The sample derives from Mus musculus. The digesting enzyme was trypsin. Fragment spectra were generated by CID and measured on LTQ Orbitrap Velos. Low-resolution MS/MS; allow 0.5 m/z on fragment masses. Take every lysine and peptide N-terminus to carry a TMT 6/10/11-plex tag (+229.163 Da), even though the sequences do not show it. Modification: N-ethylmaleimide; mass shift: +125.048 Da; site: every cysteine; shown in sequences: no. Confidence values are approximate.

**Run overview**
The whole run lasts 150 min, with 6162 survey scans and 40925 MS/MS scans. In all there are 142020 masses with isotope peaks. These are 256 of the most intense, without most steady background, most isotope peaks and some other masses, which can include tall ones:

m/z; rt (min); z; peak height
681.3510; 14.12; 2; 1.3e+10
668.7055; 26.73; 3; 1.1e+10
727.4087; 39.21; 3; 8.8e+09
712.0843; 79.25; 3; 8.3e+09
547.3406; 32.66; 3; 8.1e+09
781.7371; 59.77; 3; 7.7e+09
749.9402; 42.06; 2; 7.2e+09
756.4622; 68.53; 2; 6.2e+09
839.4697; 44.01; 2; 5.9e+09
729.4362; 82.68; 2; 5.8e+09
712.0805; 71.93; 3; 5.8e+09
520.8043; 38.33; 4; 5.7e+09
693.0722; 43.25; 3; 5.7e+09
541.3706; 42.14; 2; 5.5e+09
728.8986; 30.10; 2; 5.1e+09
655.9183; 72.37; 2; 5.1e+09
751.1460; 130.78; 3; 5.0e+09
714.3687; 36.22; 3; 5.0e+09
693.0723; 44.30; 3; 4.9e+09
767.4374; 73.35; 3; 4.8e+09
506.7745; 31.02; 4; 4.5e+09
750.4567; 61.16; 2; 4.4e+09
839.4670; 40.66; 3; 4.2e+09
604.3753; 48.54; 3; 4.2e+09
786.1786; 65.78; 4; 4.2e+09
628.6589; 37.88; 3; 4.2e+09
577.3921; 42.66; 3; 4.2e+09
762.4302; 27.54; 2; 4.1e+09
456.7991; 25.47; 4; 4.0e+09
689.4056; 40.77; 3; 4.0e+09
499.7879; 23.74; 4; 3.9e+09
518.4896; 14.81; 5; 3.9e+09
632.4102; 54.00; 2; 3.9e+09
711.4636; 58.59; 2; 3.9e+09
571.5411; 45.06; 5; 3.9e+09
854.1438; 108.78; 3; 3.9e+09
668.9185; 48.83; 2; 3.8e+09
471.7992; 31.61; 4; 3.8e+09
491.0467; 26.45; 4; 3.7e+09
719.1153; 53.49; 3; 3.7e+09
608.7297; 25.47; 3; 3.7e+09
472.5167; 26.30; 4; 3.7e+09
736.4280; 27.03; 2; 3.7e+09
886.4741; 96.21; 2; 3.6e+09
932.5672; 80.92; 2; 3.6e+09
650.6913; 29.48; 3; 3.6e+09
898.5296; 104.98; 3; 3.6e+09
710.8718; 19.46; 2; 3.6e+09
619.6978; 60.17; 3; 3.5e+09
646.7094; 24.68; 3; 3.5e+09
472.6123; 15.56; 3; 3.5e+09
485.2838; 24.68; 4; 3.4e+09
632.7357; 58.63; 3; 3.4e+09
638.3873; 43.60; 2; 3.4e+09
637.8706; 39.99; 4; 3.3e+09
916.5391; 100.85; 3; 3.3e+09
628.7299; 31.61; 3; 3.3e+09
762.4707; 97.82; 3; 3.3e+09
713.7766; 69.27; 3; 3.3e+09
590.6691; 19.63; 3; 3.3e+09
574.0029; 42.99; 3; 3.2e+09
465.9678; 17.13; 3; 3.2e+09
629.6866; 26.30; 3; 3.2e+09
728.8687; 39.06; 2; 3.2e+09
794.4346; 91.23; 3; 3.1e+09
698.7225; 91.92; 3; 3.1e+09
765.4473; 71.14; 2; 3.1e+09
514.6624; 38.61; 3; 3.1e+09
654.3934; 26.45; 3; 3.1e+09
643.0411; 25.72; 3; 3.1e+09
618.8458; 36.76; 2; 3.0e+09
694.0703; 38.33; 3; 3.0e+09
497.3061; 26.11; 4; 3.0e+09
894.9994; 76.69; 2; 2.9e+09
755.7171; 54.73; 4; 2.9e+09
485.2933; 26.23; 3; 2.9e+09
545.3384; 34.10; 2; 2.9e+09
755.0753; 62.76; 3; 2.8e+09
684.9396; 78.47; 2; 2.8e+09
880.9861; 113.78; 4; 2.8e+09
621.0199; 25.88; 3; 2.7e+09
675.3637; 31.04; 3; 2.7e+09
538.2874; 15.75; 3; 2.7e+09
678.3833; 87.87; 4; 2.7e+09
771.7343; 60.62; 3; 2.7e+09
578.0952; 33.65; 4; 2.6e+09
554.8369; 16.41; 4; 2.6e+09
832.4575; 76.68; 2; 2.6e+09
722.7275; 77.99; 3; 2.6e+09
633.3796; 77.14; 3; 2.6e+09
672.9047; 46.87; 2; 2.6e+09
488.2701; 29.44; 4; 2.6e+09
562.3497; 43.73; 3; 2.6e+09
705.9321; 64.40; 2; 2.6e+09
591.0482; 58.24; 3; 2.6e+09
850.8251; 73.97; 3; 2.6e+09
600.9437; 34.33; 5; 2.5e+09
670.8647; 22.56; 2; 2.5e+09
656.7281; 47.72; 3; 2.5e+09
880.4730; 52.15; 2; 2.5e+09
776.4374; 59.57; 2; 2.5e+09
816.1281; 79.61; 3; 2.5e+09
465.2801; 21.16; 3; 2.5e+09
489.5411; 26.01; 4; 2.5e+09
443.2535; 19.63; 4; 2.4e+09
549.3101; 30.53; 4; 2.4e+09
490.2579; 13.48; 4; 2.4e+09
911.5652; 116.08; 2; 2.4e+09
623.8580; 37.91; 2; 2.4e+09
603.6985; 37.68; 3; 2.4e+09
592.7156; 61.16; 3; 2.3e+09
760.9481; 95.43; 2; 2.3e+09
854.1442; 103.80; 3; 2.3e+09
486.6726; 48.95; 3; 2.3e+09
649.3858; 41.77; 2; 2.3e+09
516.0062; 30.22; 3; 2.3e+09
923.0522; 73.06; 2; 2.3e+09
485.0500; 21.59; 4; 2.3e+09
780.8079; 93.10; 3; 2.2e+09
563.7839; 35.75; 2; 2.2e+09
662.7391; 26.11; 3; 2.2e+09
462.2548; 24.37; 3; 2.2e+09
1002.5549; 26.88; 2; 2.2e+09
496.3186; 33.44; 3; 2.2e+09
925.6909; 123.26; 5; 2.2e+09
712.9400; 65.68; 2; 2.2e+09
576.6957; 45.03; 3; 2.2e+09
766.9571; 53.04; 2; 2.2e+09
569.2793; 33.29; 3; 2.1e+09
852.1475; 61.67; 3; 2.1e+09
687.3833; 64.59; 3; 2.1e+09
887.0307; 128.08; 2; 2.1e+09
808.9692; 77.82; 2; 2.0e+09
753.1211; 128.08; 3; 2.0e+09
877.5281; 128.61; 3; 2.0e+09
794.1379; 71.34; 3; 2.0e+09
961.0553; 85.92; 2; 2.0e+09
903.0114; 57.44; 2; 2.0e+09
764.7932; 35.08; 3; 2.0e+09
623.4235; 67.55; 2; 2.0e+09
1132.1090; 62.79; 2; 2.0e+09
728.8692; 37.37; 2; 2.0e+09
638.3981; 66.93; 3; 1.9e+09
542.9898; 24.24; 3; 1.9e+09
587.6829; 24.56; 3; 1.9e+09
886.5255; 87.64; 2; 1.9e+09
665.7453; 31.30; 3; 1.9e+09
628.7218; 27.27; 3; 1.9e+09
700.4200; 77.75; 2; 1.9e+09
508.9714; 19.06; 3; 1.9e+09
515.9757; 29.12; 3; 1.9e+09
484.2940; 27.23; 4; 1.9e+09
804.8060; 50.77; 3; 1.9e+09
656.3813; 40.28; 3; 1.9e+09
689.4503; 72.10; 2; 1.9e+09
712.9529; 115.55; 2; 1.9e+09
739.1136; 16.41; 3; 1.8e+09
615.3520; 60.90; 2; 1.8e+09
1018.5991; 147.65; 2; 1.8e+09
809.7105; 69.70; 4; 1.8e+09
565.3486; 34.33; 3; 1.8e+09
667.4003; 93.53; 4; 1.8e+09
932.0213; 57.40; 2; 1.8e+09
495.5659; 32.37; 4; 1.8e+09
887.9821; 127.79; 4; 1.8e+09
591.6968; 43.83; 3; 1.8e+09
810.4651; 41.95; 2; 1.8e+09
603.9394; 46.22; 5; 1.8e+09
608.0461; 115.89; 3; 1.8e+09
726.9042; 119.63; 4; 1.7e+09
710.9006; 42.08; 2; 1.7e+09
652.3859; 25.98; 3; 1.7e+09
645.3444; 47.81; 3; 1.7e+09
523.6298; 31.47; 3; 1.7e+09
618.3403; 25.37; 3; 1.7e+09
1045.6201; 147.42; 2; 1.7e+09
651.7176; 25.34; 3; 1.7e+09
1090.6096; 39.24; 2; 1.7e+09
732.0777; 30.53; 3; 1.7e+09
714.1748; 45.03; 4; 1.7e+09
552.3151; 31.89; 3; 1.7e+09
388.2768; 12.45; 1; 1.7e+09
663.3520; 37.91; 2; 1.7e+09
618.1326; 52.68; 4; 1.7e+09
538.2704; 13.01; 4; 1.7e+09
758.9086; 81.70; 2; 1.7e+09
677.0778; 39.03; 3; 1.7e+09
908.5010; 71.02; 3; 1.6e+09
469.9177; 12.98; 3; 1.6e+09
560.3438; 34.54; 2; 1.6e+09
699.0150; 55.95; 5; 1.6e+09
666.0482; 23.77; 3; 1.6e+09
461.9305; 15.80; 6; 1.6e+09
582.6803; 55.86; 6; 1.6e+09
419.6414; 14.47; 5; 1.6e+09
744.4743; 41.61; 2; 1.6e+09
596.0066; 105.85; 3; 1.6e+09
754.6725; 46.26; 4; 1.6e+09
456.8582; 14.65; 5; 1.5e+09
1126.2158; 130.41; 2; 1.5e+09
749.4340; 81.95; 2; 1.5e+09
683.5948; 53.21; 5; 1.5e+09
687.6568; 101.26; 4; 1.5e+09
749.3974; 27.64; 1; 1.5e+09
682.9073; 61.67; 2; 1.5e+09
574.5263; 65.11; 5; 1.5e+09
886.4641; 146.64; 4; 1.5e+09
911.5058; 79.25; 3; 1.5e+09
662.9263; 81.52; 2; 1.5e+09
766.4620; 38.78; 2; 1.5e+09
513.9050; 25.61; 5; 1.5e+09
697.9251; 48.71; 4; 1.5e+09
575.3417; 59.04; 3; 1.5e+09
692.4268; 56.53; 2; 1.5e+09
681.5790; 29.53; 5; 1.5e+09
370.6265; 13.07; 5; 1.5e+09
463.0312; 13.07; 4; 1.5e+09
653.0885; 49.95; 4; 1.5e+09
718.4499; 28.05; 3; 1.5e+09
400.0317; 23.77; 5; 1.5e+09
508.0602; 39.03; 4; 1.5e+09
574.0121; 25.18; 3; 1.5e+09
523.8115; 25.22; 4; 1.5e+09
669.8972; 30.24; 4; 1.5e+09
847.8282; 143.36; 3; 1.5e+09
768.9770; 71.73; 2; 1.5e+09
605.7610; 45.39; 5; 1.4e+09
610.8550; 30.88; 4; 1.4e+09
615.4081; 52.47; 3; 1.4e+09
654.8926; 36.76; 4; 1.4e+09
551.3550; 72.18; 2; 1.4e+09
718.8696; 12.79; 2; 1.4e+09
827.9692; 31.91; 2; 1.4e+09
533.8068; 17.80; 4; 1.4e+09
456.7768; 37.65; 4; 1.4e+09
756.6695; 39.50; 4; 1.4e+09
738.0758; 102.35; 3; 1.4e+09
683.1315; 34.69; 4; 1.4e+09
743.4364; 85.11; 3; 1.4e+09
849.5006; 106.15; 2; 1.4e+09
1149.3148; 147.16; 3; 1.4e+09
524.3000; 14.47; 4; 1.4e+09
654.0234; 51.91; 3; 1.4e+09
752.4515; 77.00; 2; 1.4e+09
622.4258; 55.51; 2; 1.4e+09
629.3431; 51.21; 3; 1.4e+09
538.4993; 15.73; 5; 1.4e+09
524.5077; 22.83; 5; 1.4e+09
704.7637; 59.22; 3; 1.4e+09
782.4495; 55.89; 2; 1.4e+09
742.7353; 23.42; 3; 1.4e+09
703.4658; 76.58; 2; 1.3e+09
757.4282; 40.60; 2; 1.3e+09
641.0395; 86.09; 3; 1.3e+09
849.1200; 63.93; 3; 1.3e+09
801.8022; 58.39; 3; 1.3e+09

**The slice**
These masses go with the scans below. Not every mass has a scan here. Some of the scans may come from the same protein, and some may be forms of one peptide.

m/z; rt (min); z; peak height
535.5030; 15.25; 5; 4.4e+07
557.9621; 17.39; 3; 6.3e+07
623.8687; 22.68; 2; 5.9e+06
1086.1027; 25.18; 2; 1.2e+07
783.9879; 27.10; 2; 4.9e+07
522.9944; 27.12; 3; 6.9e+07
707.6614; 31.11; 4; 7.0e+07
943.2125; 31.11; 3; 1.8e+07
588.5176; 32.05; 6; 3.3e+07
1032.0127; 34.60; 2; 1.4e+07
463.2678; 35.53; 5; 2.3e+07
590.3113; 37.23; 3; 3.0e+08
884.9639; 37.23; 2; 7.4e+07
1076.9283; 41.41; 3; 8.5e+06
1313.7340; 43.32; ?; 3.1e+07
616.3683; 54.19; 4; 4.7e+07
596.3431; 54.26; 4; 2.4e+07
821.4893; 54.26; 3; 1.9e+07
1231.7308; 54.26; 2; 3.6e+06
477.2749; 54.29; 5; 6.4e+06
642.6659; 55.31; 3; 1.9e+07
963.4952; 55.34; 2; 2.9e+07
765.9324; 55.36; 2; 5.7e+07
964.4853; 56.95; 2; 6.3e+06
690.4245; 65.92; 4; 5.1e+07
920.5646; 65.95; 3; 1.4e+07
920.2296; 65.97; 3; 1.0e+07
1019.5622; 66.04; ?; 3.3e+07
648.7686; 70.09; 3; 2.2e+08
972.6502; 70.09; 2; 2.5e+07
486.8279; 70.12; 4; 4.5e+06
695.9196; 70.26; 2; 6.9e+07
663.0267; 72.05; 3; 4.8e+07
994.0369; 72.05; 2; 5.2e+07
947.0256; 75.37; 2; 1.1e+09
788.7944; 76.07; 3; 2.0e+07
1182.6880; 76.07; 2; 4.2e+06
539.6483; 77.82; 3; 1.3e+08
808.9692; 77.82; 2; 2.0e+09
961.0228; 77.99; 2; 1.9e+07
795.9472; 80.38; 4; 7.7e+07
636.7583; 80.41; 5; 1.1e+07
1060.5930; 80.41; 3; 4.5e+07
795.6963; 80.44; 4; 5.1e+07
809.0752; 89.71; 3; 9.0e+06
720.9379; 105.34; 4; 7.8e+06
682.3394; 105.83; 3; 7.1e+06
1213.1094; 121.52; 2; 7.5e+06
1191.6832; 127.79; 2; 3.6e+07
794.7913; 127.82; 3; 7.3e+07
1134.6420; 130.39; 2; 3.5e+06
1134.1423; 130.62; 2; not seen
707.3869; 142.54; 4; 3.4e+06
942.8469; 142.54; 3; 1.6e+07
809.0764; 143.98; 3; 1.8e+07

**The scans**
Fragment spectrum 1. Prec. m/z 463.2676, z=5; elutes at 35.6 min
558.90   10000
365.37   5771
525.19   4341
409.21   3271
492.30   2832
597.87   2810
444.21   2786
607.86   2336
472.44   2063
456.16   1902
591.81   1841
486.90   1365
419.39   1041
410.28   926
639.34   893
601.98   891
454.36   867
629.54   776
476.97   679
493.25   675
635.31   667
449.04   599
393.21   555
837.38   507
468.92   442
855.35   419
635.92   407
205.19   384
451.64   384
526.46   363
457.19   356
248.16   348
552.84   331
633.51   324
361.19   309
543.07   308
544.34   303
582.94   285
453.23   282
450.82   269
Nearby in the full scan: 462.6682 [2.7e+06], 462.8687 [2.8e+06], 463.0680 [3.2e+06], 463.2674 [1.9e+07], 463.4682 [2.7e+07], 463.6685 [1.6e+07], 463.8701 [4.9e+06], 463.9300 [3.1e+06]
Interpretation: no confident match

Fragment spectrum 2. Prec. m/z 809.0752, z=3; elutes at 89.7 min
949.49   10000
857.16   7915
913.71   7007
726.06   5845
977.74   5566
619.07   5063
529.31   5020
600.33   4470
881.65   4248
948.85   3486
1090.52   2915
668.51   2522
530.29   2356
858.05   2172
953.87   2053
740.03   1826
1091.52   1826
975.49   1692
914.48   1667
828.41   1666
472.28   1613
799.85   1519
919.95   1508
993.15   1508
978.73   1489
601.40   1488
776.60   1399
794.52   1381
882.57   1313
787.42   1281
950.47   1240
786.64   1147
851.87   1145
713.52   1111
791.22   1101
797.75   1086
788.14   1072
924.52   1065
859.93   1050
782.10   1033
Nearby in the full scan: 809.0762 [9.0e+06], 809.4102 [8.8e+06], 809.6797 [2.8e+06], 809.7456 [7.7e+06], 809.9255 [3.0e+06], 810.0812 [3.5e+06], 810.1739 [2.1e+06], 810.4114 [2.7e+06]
Interpretation: EHINLGCDVDFDIAGPSIR (0.99)
Fragment matches: y4 (472.28), y5 (529.31), y6 (600.33), y7 (713.52), y8 (828.41), y9 (975.49), y10 (1090.52), y15++ (851.87), b8++ (619.07), b9++ (668.51), b10++ (726.06), b11++ (799.85), b12++ (857.16), b13++ (913.71), b14++ (948.85), b15++ (977.74), y5 13C (530.29), y6 13C (601.40), y10 13C (1091.52)

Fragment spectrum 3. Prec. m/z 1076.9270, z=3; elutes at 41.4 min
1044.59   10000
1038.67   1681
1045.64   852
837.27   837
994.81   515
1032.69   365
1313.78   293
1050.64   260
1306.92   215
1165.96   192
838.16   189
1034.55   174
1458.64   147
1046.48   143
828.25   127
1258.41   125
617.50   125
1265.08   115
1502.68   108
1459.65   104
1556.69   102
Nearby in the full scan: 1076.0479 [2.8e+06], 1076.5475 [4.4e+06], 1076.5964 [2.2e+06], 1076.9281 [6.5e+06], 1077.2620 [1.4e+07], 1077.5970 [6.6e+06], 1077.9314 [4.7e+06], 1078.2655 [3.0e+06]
Interpretation: NLTSSSLNDIS(+79.97)DKPEKDQLK (0.15); alternatively NLTSSS(+79.97)LNDISDKPEKDQLK (0.15); alternatively NLTS(+79.97)SSLNDISDKPEKDQLK (0.15); alternatively NLTSS(+79.97)SLNDISDKPEKDQLK (0.10)
Fragment matches (best match): y8++ (837.27), b12 (1556.69), b17++ (1306.92), b12-H3PO4 (1458.64), precursor-H3PO4+++ (1044.59), b12-H3PO4 13C (1459.65)

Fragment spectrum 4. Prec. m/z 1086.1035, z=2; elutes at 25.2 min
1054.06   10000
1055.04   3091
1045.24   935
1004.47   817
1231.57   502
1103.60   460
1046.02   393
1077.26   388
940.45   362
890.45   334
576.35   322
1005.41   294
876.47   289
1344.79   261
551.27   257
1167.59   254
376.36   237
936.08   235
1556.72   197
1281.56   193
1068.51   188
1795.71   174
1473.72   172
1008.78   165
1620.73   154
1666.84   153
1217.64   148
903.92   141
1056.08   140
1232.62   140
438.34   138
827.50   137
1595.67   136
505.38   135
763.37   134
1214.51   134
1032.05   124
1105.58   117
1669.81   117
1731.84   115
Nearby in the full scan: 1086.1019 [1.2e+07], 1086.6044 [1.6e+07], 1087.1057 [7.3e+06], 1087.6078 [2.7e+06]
Interpretation: AHLM(+15.99)EIQVNGGTVAEK (0.99)
Fragment matches: y1 (376.36), y3 (576.35), y7 (890.45), y8 (1004.47), y9 (1103.60), y10 (1231.57), y11 (1344.79), y15++ (936.08), b3 (551.27), b6 (940.45), b7 (1068.51), b8 (1167.59), b14 (1666.84), precursor-H2O++ (1077.26), y8 13C (1005.41), y10 13C (1232.62)

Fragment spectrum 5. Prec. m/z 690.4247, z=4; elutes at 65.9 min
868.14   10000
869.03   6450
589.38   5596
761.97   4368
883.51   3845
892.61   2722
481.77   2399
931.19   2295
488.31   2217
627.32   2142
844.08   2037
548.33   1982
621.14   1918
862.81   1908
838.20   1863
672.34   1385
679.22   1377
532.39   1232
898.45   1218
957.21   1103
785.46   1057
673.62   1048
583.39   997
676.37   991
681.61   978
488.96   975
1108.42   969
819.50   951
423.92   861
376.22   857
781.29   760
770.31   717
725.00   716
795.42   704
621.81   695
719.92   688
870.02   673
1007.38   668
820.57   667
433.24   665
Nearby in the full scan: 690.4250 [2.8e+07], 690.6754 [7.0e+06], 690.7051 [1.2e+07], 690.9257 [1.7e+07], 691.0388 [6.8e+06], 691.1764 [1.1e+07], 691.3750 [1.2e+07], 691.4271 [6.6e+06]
Interpretation: AQNELIWNIKDELKK (0.99)
Fragment matches: y1 (376.22), y3++ (423.92), y4++ (488.31), y7++ (781.29), y8++ (838.20), y9++ (931.19), y9+++ (621.14), b4 (672.34), b5 (785.46), b6 (898.45), b11++ (892.61), b12++ (957.21), b14+++ (795.42), b11-H2O++ (883.51)

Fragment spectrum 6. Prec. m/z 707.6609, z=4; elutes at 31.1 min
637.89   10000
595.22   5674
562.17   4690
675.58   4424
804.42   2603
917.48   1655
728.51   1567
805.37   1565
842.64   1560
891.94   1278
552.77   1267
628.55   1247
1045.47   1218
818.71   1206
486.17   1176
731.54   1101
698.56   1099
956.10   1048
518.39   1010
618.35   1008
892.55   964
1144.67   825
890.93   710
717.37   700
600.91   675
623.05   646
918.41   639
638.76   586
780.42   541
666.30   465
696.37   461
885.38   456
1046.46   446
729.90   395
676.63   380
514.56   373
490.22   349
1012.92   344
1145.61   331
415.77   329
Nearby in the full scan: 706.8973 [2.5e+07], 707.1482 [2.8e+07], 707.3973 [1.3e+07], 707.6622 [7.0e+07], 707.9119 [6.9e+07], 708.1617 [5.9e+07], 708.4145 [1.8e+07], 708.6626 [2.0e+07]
Interpretation: KGNKEPNPMVQLSVQDVTR (0.99)
Fragment matches: y4 (490.22), y5 (618.35), y6 (717.37), y7 (804.42), y8 (917.48), y9 (1045.47), y10 (1144.67), b5++ (623.05), b7++ (728.51), b9++ (842.64), b9+++ (562.17), b10++ (891.94), b10+++ (595.22), b11++ (956.10), b11+++ (637.89), b12+++ (675.58), b16+++ (818.71), y7 13C (805.37), y8 13C (918.41), y9 13C (1046.46), y10 13C (1145.61)

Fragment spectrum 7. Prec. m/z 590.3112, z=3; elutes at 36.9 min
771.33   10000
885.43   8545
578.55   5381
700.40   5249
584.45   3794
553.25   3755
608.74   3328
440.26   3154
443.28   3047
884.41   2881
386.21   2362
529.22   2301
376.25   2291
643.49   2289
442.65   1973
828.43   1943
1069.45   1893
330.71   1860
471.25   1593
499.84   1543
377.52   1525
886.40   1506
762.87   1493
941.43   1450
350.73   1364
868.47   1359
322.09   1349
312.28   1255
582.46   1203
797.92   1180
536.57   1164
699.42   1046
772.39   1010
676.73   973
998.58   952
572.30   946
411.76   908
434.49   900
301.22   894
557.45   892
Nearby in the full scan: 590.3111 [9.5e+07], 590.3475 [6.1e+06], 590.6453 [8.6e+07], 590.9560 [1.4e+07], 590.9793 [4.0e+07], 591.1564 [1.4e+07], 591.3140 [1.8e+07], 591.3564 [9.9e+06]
Interpretation: ACNQLGQFLQHR (0.99)
Fragment matches: y2 (312.28), y3 (440.26), y4 (553.25), y5 (700.40), y5++ (350.73), y6 (828.43), y7 (885.43), y7++ (443.28), y8 (998.58), y8++ (499.84), y9+++ (376.25), b1 (301.22), b2 (529.22), b4 (771.33), b5 (884.41), b6 (941.43), b6++ (471.25), b7 (1069.45), b8++ (608.74), b11++ (797.92), precursor-H2O+++ (584.45), b4 13C (772.39), y7 13C (886.40)

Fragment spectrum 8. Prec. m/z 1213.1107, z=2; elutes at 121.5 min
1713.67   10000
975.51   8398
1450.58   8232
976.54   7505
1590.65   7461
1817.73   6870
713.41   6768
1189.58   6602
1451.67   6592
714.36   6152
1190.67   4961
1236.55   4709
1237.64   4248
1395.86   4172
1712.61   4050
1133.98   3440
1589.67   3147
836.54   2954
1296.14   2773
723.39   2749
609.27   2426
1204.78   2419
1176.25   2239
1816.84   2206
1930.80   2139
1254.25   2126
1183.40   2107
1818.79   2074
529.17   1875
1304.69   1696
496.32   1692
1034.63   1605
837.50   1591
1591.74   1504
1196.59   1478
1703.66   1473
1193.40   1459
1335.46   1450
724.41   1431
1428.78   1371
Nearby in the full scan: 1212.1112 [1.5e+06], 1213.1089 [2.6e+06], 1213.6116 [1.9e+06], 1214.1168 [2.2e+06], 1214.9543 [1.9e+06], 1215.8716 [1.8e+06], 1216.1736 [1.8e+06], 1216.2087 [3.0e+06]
Same neutral mass as scan 2, at another charge, but 32 min later. Recurring here: scan 2's y5, y7 and y9.
Interpretation: EHINLGCDVDFDIAGPSIR (0.99)
Fragment matches: y5 (529.17), y7 (713.41), y9 (975.51), y11 (1189.58), y12 (1304.69), y14 (1589.67), y16 (1816.84), b2 (496.32), b3 (609.27), b4 (723.39), b5 (836.54), b8 (1236.55), b10 (1450.58), b12 (1712.61), b4 13C (724.41), b5 13C (837.50), y11 13C (1190.67), b8 13C (1237.64), b10 13C (1451.67)

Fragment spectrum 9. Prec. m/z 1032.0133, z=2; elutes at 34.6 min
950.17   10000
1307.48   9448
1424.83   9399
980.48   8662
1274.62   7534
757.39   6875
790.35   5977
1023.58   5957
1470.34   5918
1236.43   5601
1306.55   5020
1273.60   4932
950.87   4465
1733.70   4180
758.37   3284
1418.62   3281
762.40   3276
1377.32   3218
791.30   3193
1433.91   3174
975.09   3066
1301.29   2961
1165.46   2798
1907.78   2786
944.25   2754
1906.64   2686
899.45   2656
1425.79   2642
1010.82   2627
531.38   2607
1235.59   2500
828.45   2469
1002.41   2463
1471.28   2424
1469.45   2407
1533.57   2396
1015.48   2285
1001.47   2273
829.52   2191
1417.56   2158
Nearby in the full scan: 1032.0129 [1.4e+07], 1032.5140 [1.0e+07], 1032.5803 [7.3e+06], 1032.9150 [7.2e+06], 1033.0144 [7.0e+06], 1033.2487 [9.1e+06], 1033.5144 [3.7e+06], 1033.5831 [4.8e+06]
Interpretation: TSCGSPNYAAPEVISGR (0.90)
Fragment matches: y5 (531.38), y7 (757.39), y8 (828.45), y9 (899.45), y12 (1273.60), y14 (1417.56), b5 (790.35), b7 (1001.47), b9 (1235.59), b10 (1306.55), a5 (762.40), y7 13C (758.37), b5 13C (791.30)

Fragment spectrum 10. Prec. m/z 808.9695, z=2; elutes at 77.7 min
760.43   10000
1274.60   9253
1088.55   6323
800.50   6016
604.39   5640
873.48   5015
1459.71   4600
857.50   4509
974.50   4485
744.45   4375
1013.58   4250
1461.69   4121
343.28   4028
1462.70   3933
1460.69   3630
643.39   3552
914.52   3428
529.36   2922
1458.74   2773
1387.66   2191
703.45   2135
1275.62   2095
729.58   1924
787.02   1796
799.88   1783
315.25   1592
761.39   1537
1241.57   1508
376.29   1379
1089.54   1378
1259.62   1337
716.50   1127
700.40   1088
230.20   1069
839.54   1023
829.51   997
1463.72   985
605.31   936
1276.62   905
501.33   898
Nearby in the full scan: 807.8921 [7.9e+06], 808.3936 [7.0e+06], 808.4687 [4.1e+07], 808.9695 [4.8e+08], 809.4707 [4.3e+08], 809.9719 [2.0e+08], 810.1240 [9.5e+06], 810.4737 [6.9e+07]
Interpretation: LWNTLGVCK (0.99)
Fragment matches: y1 (376.29), y2 (604.39), y3 (703.45), y4 (760.43), y5 (873.48), y6 (974.50), y7 (1088.55), y8 (1274.60), b1 (343.28), b2 (529.36), b3 (643.39), b4 (744.45), b5 (857.50), b6 (914.52), b7 (1013.58), b8 (1241.57), b5-H2O (839.54), a1 (315.25), a2 (501.33), a5 (829.51), precursor-H2O++ (799.88), y2 13C (605.31), y4 13C (761.39), y7 13C (1089.54), y8 13C (1275.62)

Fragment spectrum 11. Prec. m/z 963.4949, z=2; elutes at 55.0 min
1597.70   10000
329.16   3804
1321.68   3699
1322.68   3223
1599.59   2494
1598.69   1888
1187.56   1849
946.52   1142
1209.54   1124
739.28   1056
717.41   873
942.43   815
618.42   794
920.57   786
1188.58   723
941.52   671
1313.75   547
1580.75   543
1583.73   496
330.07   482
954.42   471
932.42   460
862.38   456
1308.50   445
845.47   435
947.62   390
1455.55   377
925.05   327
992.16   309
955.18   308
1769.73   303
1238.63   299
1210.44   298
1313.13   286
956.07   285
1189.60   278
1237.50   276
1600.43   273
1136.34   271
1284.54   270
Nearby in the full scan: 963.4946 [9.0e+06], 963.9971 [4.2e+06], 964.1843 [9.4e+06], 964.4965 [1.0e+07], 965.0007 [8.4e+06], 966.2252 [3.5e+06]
Interpretation: IQFVGACNPPTDPGR (0.99)
Fragment matches: y3 (329.16), y7 (739.28), y11 (1209.54), y12 (1308.50), y13 (1455.55), y14 (1583.73), b3 (618.42), b4 (717.41), b6 (845.47), b8 (1187.56), b9 (1284.54), b12 (1597.70), b12-NH3 (1580.75), precursor-H2O++ (954.42), b8 13C (1188.58), y11 13C (1210.44), b12 13C (1598.69)

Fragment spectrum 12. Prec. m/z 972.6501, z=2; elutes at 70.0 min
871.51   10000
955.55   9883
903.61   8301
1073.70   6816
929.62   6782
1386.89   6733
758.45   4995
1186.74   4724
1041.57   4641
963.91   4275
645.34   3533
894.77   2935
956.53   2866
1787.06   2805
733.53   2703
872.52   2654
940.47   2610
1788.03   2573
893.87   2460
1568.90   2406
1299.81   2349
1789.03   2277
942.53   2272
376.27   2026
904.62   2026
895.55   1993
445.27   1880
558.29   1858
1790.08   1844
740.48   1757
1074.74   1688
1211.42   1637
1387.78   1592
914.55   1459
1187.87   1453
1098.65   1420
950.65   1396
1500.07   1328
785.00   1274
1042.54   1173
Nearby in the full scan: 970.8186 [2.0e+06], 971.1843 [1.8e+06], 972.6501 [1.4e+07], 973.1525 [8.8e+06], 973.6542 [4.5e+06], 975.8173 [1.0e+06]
Interpretation: NTISLLVAGLKK (0.99)
Fragment matches: y1 (376.27), y2 (733.53), y4 (903.61), y6 (1073.70), y7 (1186.74), y8 (1299.81), y9 (1386.89), y10 (1500.07), b2 (445.27), b3 (558.29), b4 (645.34), b5 (758.45), b6 (871.51), b8 (1041.57), b9 (1098.65), b11 (1568.90), b11++ (785.00), b5-H2O (740.48), precursor-H2O++ (963.91), b6 13C (872.52), y4 13C (904.62), b8 13C (1042.54), y6 13C (1074.74), y7 13C (1187.87), y9 13C (1387.78)

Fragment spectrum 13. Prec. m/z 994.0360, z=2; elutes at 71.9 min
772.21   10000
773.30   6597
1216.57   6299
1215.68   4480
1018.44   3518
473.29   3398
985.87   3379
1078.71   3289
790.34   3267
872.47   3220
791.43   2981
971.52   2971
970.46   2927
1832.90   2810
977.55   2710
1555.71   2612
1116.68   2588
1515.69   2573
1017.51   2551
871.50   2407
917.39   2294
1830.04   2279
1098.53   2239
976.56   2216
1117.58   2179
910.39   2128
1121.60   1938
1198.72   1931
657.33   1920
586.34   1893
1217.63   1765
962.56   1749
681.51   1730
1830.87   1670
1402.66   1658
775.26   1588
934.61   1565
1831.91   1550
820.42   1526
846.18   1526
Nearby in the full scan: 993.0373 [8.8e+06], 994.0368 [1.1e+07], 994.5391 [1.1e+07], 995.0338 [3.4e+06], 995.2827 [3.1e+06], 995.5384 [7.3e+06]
Interpretation: QDLADVVQVCEGK (0.99)
Fragment matches: y4 (790.34), y6 (1017.51), y7 (1116.68), y8 (1215.68), b2 (473.29), b3 (586.34), b4 (657.33), b5 (772.21), b6 (871.50), b7 (970.46), b8 (1098.53), y5-NH3 (872.47), y8-NH3 (1198.72), precursor-NH3++ (985.87), y7 13C (1117.58)

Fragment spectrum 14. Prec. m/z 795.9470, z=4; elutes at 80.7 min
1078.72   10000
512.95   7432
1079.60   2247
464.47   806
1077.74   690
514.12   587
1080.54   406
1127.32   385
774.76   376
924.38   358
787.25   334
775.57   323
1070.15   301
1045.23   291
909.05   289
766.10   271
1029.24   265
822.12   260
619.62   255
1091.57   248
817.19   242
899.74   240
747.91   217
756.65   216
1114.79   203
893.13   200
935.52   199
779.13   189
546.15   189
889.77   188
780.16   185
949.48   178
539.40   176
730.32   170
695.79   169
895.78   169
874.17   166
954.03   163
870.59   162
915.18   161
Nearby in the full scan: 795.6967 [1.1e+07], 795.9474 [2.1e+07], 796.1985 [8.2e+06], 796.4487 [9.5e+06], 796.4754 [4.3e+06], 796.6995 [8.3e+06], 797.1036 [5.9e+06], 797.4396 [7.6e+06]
Interpretation: YFPAGNIVNQGFFEENVPPPKK at M+1 (0.90)
Fragment matches: y4++ (464.47), y5++ (512.95), y10++ (822.12), y14++ (1045.23), b8 (1091.57), b16++ (1029.24), b17++ (1078.72), b18++ (1127.32)

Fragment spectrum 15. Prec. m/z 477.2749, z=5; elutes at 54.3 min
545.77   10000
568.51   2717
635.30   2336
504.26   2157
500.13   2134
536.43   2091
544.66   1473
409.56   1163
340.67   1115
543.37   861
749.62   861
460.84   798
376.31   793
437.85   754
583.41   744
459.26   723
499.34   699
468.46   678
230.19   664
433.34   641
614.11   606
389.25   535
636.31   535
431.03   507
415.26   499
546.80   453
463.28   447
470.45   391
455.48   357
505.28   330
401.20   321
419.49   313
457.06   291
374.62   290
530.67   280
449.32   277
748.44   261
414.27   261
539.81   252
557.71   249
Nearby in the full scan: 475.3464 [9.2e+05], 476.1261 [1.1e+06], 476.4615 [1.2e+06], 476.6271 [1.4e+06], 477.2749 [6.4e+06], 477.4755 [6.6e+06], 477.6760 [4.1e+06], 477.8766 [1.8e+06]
Interpretation: ALEHAFKLEHIMDLTR (0.99)
Fragment matches: y3 (389.25), y4 (504.26), y5 (635.30), y6 (748.44), y11+++ (544.66), y12+++ (568.51), b2 (414.27), b3 (543.37), b4++ (340.67), b9++ (749.62), b9+++ (500.13), b10+++ (545.77), y4 13C (505.28), y5 13C (636.31)

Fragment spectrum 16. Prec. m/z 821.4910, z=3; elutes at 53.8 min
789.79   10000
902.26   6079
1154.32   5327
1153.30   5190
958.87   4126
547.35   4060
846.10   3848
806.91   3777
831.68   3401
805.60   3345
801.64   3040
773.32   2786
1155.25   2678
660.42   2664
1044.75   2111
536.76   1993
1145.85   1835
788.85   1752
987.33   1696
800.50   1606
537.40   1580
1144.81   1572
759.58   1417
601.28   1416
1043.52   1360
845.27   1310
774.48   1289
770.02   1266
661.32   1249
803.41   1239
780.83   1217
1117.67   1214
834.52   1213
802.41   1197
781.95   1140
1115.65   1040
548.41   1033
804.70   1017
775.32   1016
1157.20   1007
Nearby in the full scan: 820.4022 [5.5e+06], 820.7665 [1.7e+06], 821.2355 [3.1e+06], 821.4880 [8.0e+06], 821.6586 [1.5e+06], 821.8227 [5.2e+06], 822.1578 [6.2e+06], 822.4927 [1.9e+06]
Interpretation: VKDRDEFPMILIGNK (0.99)
Fragment matches: y3 (547.35), y4 (660.42), y5 (773.32), y12++ (831.68), b3 (801.64), b5++ (536.76), b6++ (601.28), b9++ (788.85), b11++ (902.26), b12++ (958.87), b13++ (987.33), y3 13C (548.41), y4 13C (661.32), y5 13C (774.48)

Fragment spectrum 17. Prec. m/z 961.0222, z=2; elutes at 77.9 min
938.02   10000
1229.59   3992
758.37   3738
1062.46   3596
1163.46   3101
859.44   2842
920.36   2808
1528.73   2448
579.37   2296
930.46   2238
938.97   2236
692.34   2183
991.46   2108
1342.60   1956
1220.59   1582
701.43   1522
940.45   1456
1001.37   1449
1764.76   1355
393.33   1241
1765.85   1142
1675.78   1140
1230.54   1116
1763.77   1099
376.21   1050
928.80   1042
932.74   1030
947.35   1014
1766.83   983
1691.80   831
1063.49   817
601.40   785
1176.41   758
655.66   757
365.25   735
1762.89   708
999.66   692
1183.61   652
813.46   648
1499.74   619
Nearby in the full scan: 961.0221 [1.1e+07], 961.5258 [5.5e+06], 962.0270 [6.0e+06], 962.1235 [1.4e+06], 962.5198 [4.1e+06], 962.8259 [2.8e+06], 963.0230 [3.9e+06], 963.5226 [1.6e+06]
Interpretation: YWLCAATGPS(+27.99)IK (0.85)
Fragment matches: y1 (376.21), y4 (701.43), y5 (758.37), y6 (859.44), y7 (930.46), y8 (1001.37), y9 (1229.59), y10 (1342.60), y11 (1528.73), b1 (393.33), b2 (579.37), b3 (692.34), b4 (920.36), b5 (991.46), b6 (1062.46), b7 (1163.46), b8 (1220.59), a1 (365.25), b6 13C (1063.49), y9 13C (1230.54)

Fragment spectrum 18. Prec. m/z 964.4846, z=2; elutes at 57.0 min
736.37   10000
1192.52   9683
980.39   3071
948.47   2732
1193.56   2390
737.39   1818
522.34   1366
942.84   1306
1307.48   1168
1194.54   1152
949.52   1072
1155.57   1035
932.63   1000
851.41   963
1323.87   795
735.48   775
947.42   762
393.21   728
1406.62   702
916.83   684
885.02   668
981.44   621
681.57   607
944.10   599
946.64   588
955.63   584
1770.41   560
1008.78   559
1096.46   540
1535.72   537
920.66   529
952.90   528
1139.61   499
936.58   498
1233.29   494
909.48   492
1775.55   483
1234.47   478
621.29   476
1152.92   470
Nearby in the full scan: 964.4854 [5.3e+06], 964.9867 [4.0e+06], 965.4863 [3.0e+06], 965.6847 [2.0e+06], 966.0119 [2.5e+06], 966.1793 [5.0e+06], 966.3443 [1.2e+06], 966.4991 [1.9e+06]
Interpretation: YQ(+0.98)VDPDACFSAK (0.99)
Fragment matches: y4 (681.57), y5 (909.48), y6 (980.39), y8 (1192.52), y9 (1307.48), y10 (1406.62), b1 (393.21), b2 (522.34), b3 (621.29), b4 (736.37), b6 (948.47), precursor-H2O++ (955.63), b4 13C (737.39), b6 13C (949.52), y6 13C (981.44), y8 13C (1193.56)

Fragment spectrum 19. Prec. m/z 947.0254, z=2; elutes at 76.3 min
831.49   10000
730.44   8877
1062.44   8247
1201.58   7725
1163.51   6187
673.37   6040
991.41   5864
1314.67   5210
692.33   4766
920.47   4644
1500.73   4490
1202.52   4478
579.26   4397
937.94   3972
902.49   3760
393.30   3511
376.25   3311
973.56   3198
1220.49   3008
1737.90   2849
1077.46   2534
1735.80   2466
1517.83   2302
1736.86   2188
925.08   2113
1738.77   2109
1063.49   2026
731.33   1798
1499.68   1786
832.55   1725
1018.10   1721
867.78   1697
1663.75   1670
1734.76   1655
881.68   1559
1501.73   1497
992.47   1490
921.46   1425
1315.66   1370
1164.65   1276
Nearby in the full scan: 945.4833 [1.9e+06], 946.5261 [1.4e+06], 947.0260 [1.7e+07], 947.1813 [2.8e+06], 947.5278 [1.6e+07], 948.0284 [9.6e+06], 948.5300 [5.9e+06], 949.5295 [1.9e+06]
Compared with scan 17, the neutral mass is about 27.99 Da lighter. The peaks in common include that scan's b2, b3, b4, b5, b6, b7, b8 and y1. Moved by the same mass: scan 17's y4 to 673.37, y5 to 730.44, y6 to 831.49, y7 to 902.49, y8 to 973.56.
Interpretation: YWLCAATGPSIK (0.99)
Fragment matches: y1 (376.25), y4 (673.37), y5 (730.44), y6 (831.49), y7 (902.49), y8 (973.56), y9 (1201.58), y10 (1314.67), y11 (1500.73), b1 (393.30), b2 (579.26), b3 (692.33), b4 (920.47), b5 (991.41), b6 (1062.44), b7 (1163.51), b8 (1220.49), b11 (1517.83), b11-H2O (1499.68), precursor-H2O++ (937.94), y5 13C (731.33), y6 13C (832.55), b4 13C (921.46), b5 13C (992.47), b6 13C (1063.49), b7 13C (1164.65), y9 13C (1202.52), y10 13C (1315.66), y11 13C (1501.73)

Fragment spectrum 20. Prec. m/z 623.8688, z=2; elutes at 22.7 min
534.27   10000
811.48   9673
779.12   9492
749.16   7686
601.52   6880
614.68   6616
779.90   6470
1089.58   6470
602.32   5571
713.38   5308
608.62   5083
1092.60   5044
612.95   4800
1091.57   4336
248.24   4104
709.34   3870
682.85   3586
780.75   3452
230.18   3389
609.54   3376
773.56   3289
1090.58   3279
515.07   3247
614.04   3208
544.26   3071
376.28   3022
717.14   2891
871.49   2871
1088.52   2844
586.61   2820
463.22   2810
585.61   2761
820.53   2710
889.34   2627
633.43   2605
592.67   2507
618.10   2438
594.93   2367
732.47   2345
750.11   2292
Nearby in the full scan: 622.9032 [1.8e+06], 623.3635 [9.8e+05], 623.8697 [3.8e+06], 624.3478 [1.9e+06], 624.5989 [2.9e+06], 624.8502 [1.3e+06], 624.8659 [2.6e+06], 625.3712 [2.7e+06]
Interpretation: GCVVGTK (0.95)
Fragment matches: y1 (376.28), y3 (534.27), y4 (633.43), y5 (732.47), b2 (515.07), b4 (713.38), b6 (871.49), precursor-H2O++ (614.68)

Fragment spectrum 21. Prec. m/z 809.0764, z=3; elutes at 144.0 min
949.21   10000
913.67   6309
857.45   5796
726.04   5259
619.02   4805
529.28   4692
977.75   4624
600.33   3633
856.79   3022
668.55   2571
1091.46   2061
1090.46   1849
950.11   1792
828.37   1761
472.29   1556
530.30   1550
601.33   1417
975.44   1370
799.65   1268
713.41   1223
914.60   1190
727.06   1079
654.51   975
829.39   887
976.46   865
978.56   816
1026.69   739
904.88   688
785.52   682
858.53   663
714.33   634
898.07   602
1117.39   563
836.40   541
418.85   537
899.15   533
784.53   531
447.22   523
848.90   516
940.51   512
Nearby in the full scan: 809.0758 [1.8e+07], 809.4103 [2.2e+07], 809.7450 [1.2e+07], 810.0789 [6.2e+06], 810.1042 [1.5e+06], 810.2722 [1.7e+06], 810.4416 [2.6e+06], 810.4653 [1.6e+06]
Same neutral mass as scan 8, in a different charge state, but 23 min later. Recurring here: scan 8's b5, y5, y7 and y9.
Interpretation: EHINLGCDVDFDIAGPSIR (0.99)
Fragment matches: y4 (472.29), y5 (529.28), y6 (600.33), y7 (713.41), y8 (828.37), y9 (975.44), y10 (1090.46), b5 (836.40), b5++ (418.85), b6++ (447.22), b8++ (619.02), b9++ (668.55), b10++ (726.04), b11++ (799.65), b12++ (856.79), b13++ (913.67), b14++ (949.21), b15++ (977.75), y5 13C (530.30), y6 13C (601.33), y7 13C (714.33), y8 13C (829.39), y9 13C (976.46)

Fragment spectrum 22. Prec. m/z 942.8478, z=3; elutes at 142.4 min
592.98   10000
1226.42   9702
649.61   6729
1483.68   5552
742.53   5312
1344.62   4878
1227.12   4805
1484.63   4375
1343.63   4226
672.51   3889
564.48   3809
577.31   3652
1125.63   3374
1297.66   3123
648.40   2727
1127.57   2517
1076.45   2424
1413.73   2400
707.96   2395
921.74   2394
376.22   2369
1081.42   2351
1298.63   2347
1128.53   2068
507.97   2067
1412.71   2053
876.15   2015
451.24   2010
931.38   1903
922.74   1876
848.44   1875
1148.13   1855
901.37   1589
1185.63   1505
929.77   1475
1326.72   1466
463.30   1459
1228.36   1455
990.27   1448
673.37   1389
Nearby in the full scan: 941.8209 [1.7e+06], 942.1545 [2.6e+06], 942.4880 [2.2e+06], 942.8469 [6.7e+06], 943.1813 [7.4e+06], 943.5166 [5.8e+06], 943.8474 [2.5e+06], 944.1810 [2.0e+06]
Interpretation: SAAPVMDLLGLDAPVACSIANSK (0.99)
Fragment matches: y1 (376.22), y2 (463.30), y3 (577.31), y4 (648.40), y6 (848.44), y7 (1076.45), y10 (1343.63), y10++ (672.51), y11++ (707.96), b7 (901.37), b7++ (451.24), b9 (1127.57), b9++ (564.48), b10++ (592.98), b11 (1297.66), b11++ (649.61), b12 (1412.71), b13 (1483.68), b13++ (742.53), b16++ (876.15), b17++ (990.27), b20++ (1125.63), b22++ (1226.42), y10-NH3 (1326.72), b9 13C (1128.53), b11 13C (1298.63), b13 13C (1484.63)

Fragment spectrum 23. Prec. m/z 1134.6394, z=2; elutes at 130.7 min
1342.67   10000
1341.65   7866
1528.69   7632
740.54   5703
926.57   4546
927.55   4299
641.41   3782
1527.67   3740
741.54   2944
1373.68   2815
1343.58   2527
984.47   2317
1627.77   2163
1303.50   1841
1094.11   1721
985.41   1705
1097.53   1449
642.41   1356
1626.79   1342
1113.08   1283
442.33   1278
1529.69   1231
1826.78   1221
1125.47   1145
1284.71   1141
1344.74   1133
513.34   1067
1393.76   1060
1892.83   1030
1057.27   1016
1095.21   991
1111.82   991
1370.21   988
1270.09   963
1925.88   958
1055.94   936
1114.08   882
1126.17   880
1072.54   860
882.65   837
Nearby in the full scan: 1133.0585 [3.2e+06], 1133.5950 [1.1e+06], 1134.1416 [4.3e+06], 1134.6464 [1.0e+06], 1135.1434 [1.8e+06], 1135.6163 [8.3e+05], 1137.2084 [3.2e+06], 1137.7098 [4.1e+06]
Interpretation: none found

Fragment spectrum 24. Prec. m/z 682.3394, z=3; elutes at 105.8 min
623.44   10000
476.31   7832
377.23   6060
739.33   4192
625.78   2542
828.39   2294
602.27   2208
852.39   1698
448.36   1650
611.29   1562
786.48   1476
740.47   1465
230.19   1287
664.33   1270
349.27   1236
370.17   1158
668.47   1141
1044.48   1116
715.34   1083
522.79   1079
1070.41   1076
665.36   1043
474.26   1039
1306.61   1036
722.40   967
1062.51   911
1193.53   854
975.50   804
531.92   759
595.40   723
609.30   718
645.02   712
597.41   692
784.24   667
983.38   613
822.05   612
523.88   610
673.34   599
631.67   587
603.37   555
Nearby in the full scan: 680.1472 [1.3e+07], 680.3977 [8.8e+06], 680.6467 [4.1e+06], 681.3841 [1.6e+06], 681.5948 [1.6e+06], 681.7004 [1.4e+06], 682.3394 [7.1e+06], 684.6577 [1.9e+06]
Interpretation: CLGSLFSMLHQACR (0.99)
Fragment matches: y3 (474.26), y4 (602.27), y5 (739.33), y5++ (370.17), y6 (852.39), y7 (983.38), y8 (1070.41), y9++ (609.30), b4 (715.34), b5 (828.39), b6 (975.50), b7 (1062.51), b7++ (531.92), b8 (1193.53), b8++ (597.41), b9 (1306.61), b10++ (722.40), b11++ (786.48), b12++ (822.05), b3-NH3 (611.29), b7-H2O (1044.48), b7-H2O++ (522.79), b9-H2O++ (645.02), y4 13C (603.37), y5 13C (740.47)

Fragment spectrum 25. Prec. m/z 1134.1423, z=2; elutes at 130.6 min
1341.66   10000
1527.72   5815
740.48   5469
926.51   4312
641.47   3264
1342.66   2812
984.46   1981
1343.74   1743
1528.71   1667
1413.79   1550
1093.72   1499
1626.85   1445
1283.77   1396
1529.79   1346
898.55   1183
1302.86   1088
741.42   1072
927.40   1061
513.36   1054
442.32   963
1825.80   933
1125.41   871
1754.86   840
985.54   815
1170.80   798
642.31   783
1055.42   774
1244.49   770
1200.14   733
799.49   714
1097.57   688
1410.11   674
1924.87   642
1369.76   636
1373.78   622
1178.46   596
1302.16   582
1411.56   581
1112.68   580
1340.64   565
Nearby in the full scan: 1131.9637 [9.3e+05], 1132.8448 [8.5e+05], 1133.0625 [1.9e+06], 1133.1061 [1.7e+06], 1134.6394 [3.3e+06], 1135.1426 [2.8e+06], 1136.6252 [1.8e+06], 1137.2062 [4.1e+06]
Interpretation: IVAQVWPFLGQYMEK (0.99)
Fragment matches: y4 (799.49), y6 (984.46), y7 (1097.57), y8 (1244.49), y9 (1341.66), y10 (1527.72), y11 (1626.85), y12 (1754.86), y13 (1825.80), y14 (1924.87), b2 (442.32), b3 (513.36), b4 (641.47), b5 (740.48), b6 (926.51), b8 (1170.80), b9 (1283.77), b10 (1340.64), a6 (898.55), precursor-H2O++ (1125.41), b4 13C (642.31), b5 13C (741.42), y6 13C (985.54), y9 13C (1342.66), y10 13C (1528.71)

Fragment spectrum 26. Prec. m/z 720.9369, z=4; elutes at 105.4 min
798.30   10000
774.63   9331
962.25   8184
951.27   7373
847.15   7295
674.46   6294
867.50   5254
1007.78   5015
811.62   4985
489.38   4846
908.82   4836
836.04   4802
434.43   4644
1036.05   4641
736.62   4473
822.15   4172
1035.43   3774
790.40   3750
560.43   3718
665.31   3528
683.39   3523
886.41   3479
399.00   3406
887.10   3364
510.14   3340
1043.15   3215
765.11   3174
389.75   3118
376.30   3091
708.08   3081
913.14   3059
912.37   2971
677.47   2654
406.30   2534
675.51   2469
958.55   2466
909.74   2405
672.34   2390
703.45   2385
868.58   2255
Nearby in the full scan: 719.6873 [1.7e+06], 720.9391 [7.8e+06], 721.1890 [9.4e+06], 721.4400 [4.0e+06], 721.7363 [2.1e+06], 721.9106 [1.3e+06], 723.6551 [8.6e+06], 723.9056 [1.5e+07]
Interpretation: LPAATLALEEDLKVFHNALK (0.99)
Fragment matches: y1 (376.30), y2 (489.38), y3 (560.43), y4 (674.46), y5 (811.62), y5++ (406.30), y6 (958.55), y10++ (822.15), y11++ (886.41), y12++ (951.27), y13++ (1007.78), y13+++ (672.34), y14++ (1043.15), y19+++ (847.15), b5 (683.39), b7 (867.50), b11++ (677.47), b13++ (912.37), b14++ (962.25), b15++ (1036.05), y4 13C (675.51), b7 13C (868.58)

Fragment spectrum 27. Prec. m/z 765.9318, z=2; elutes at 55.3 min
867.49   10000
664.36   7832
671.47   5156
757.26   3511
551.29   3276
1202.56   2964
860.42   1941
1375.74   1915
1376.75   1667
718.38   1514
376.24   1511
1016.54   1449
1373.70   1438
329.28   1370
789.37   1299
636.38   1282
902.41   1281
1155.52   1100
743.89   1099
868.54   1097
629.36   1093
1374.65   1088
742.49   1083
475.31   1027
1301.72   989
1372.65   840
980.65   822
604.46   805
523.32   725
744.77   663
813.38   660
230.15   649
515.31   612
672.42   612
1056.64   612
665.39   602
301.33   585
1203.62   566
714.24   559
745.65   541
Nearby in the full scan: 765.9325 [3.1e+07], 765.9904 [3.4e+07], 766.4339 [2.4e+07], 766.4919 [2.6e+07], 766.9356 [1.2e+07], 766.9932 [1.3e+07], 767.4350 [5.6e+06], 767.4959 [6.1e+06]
Interpretation: VWNLANCK (0.99)
Fragment matches: y1 (376.24), y2 (604.46), y3 (718.38), y4 (789.37), y5 (902.41), y6 (1016.54), y7 (1202.56), b1 (329.28), b2 (515.31), b3 (629.36), b4 (742.49), b5 (813.38), b7 (1155.52), a1 (301.33), precursor-H2O++ (757.26), y7 13C (1203.62)

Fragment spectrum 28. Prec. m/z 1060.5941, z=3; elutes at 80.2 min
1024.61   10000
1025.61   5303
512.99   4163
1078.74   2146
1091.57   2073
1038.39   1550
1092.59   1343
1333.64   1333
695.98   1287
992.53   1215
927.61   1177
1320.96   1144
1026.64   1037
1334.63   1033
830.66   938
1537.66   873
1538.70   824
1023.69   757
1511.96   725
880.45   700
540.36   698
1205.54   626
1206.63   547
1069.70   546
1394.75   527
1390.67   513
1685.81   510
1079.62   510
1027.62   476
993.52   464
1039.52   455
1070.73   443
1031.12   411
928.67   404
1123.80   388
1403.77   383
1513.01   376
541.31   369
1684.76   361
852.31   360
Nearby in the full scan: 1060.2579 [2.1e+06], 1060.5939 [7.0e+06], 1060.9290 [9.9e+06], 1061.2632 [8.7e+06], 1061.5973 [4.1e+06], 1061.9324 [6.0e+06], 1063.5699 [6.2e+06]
Interpretation: YFPAGNIVNQGFFEENVPPPKK (0.99)
Fragment matches: y3 (830.66), y4 (927.61), y5 (1024.61), y5++ (512.99), y6 (1123.80), y20++ (1320.96), b2 (540.36), b7 (992.53), b8 (1091.57), b9 (1205.54), b10 (1333.64), b11 (1390.67), b11++ (695.98), b12 (1537.66), b13 (1684.76), b17++ (1078.74), b17-H2O++ (1069.70), y4 13C (928.67), b7 13C (993.52), y5 13C (1025.61), b8 13C (1092.59), b9 13C (1206.63), b10 13C (1334.63), b12 13C (1538.70)

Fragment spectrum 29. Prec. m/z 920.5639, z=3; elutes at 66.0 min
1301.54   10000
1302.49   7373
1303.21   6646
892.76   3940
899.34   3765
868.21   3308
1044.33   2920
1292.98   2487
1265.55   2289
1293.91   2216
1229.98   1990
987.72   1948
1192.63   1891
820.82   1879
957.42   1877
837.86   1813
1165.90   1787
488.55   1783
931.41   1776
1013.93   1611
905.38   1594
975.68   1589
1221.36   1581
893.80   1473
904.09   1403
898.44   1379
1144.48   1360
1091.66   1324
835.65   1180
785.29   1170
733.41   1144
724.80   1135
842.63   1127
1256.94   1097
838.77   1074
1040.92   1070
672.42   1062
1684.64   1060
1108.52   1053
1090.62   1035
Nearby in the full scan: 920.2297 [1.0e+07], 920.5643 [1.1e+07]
Interpretation: AQNELIWNIKDELKK at M+1 (0.98)
Fragment matches: y2 (733.41), y4 (975.68), y4++ (488.55), y5 (1090.62), y6++ (724.80), y8++ (837.86), y9++ (931.41), y10++ (987.72), y11++ (1044.33), y12++ (1108.52), y13++ (1165.90), y14++ (1229.98), b4 (672.42), b5 (785.29), b6 (898.44), b11++ (892.76), b12++ (957.42), b13++ (1013.93), b14++ (1192.63)

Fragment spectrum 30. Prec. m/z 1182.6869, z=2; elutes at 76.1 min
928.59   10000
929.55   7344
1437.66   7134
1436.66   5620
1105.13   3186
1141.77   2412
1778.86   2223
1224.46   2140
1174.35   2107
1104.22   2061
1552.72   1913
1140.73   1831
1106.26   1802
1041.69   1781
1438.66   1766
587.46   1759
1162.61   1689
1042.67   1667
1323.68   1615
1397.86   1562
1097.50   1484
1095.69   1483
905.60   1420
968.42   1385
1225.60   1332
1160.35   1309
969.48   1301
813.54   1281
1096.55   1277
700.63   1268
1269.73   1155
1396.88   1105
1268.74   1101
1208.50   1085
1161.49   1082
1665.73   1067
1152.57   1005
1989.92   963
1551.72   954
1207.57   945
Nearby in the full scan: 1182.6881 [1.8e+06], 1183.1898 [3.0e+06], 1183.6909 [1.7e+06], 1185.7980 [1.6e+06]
Interpretation: KLLDLVQQSCNYK (0.99)
Fragment matches: y5 (968.42), y7 (1224.46), y8 (1323.68), y9 (1436.66), y10 (1551.72), b1 (587.46), b2 (700.63), b3 (813.54), b4 (928.59), b5 (1041.69), b6 (1140.73), b7 (1268.74), b8 (1396.88), y7-NH3 (1207.57), b4 13C (929.55), y7 13C (1225.60)

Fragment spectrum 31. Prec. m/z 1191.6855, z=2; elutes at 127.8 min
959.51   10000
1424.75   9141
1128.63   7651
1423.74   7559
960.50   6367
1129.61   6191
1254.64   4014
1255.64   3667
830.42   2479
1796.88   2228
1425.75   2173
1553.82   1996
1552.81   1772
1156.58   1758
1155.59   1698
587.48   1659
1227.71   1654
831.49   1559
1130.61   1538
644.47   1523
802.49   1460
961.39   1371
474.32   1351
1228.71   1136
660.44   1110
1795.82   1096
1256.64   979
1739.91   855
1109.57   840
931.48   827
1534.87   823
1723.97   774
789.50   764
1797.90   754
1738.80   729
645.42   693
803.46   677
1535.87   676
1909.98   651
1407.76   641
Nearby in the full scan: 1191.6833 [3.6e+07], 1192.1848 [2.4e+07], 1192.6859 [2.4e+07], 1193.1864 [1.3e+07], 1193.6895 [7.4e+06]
Interpretation: LMLGWEPVVPLEEGLNK (0.99)
Fragment matches: y4 (660.44), y5 (789.50), y8 (1128.63), y9 (1227.71), y11 (1423.74), y12 (1552.81), y13 (1738.80), y14 (1795.82), b2 (474.32), b3 (587.48), b4 (644.47), b5 (830.42), b6 (959.51), b8 (1155.59), b9 (1254.64), y12-H2O (1534.87), a5 (802.49), a6 (931.48), b4 13C (645.42), b5 13C (831.49), b6 13C (960.50), y8 13C (1129.61), y9 13C (1228.71), b9 13C (1255.64), y12 13C (1553.82), y13 13C (1739.91)

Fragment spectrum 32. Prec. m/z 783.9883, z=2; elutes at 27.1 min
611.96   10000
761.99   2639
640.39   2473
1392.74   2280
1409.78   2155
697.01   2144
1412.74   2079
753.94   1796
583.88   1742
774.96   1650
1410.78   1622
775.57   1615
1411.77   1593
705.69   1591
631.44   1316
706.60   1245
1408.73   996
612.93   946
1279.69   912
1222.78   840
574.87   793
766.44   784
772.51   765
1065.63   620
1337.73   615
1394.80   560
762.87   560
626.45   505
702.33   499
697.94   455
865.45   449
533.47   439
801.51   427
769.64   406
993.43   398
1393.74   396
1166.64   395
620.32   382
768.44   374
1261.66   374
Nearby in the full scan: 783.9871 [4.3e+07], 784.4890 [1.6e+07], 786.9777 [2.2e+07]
Interpretation: DKVTYTLLR (0.99)
Fragment matches: y6 (766.44), y7 (865.45), y8 (1222.78), y8++ (611.96), b2 (702.33), b3 (801.51), b5 (1065.63), b5++ (533.47), b6 (1166.64), b6++ (583.88), b7 (1279.69), b7++ (640.39), b8 (1392.74), b8++ (697.01), b7-H2O (1261.66), precursor-H2O++ (774.96), b8 13C (1393.74)

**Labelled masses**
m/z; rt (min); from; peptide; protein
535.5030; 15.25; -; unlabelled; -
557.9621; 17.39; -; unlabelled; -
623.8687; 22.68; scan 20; GCVVGTK; Rpl3
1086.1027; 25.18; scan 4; AHLM(+15.99)EIQVNGGTVAEK; Rpl3
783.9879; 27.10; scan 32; DKVTYTLLR; Slc4a4
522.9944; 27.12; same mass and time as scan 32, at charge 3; DKVTYTLLR; Slc4a4
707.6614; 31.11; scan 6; KGNKEPNPMVQLSVQDVTR; Esyt1
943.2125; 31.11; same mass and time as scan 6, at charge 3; KGNKEPNPMVQLSVQDVTR; Esyt1
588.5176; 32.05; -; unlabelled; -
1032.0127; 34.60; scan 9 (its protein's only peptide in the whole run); TSCGSPNYAAPEVISGR; Prkaa2 (or a close relative) (rests on one peptide)
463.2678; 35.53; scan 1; unlabelled; -
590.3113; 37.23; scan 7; ACNQLGQFLQHR; Ap2a1 (or a close relative)
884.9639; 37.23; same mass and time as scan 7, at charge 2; ACNQLGQFLQHR; Ap2a1 (or a close relative)
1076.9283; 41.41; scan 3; NLTSSSLNDIS(+79.97)DKPEKDQLK (only a guess); Slc4a4, if the peptide is right
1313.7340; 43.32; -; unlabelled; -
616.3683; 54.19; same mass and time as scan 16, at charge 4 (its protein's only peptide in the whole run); VKDRDEFPMILIGNK; Rras2 (rests on one peptide)
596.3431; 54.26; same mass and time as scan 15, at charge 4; ALEHAFKLEHIMDLTR; Dync1h1
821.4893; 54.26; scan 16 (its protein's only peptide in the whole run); VKDRDEFPMILIGNK; Rras2 (rests on one peptide)
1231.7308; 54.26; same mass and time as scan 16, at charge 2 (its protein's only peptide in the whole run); VKDRDEFPMILIGNK; Rras2 (rests on one peptide)
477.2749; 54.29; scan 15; ALEHAFKLEHIMDLTR; Dync1h1
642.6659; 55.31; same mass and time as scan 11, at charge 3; IQFVGACNPPTDPGR; Dync1h1
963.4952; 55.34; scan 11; IQFVGACNPPTDPGR; Dync1h1
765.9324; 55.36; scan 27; VWNLANCK; Rack1
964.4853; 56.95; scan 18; YQ(+0.98)VDPDACFSAK; Vdac1
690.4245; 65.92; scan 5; AQNELIWNIKDELKK; Parp1
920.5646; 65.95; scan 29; AQNELIWNIKDELKK at M+1; Parp1
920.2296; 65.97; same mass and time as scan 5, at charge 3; AQNELIWNIKDELKK; Parp1
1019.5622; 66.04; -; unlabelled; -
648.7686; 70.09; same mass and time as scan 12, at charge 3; NTISLLVAGLKK; Dync1h1
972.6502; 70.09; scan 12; NTISLLVAGLKK; Dync1h1
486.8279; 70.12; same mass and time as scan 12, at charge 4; NTISLLVAGLKK; Dync1h1
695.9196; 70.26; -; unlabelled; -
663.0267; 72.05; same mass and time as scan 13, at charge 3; QDLADVVQVCEGK; Dync1h1
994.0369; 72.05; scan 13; QDLADVVQVCEGK; Dync1h1
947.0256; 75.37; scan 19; YWLCAATGPSIK; Rack1
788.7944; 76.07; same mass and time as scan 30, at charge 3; KLLDLVQQSCNYK; Snu13
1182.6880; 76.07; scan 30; KLLDLVQQSCNYK; Snu13
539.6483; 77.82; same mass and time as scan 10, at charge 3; LWNTLGVCK; Rack1
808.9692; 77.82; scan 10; LWNTLGVCK; Rack1
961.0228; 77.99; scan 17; YWLCAATGPS(+27.99)IK; Rack1
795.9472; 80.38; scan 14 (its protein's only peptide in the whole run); YFPAGNIVNQGFFEENVPPPKK at M+1; Glipr2 (rests on one peptide)
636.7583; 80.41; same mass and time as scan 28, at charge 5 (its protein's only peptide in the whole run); YFPAGNIVNQGFFEENVPPPKK; Glipr2 (rests on one peptide)
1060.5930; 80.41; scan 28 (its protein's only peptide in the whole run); YFPAGNIVNQGFFEENVPPPKK; Glipr2 (rests on one peptide)
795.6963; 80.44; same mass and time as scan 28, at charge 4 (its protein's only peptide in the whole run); YFPAGNIVNQGFFEENVPPPKK; Glipr2 (rests on one peptide)
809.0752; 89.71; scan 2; EHINLGCDVDFDIAGPSIR; Vdac1
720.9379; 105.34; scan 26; LPAATLALEEDLKVFHNALK; Nf1
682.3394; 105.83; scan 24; CLGSLFSMLHQACR; Dync1h1
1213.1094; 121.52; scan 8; EHINLGCDVDFDIAGPSIR; Vdac1
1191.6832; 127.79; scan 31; LMLGWEPVVPLEEGLNK; Uxs1
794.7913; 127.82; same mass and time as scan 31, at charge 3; LMLGWEPVVPLEEGLNK; Uxs1
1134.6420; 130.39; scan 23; unlabelled; -
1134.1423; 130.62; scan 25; IVAQVWPFLGQYMEK; Esyt1
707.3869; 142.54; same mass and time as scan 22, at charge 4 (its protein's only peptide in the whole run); SAAPVMDLLGLDAPVACSIANSK; Smap2 (rests on one peptide)
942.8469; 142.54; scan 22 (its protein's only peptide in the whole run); SAAPVMDLLGLDAPVACSIANSK; Smap2 (rests on one peptide)
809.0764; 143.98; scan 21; EHINLGCDVDFDIAGPSIR; Vdac1

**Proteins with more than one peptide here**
- Scans 2, 8, 18 and 21: 2 peptides of Non-selective voltage-gated ion channel VDAC1 (Vdac1, Q60932). These scans cover residues 134-152 and 238-249 of its 296 residues.
- Scans 4 and 20: 2 peptides of Large ribosomal subunit protein uL3 (Rpl3, P27659). These scans cover residues 178-193 and 335-341 of its 403 residues.
- Scans 6 and 25: 2 peptides of Extended synaptotagmin-1 (Esyt1, Q3U7R1). These scans cover residues 135-149 and 484-502 of its 1092 residues.
- Scans 10, 17, 19 and 27: 3 peptides of Small ribosomal subunit protein RACK1 (Rack1, P68040). These scans cover residues 131-139, 176-183 and 246-257 of its 317 residues.
- Scans 11, 12, 13, 15 and 24: 5 peptides of Cytoplasmic dynein 1 heavy chain 1 (Dync1h1, Q9JHU4). These scans cover residues 797-808, 2434-2449, 2452-2465, 2704-2718 and 4427-4439 of its 4644 residues.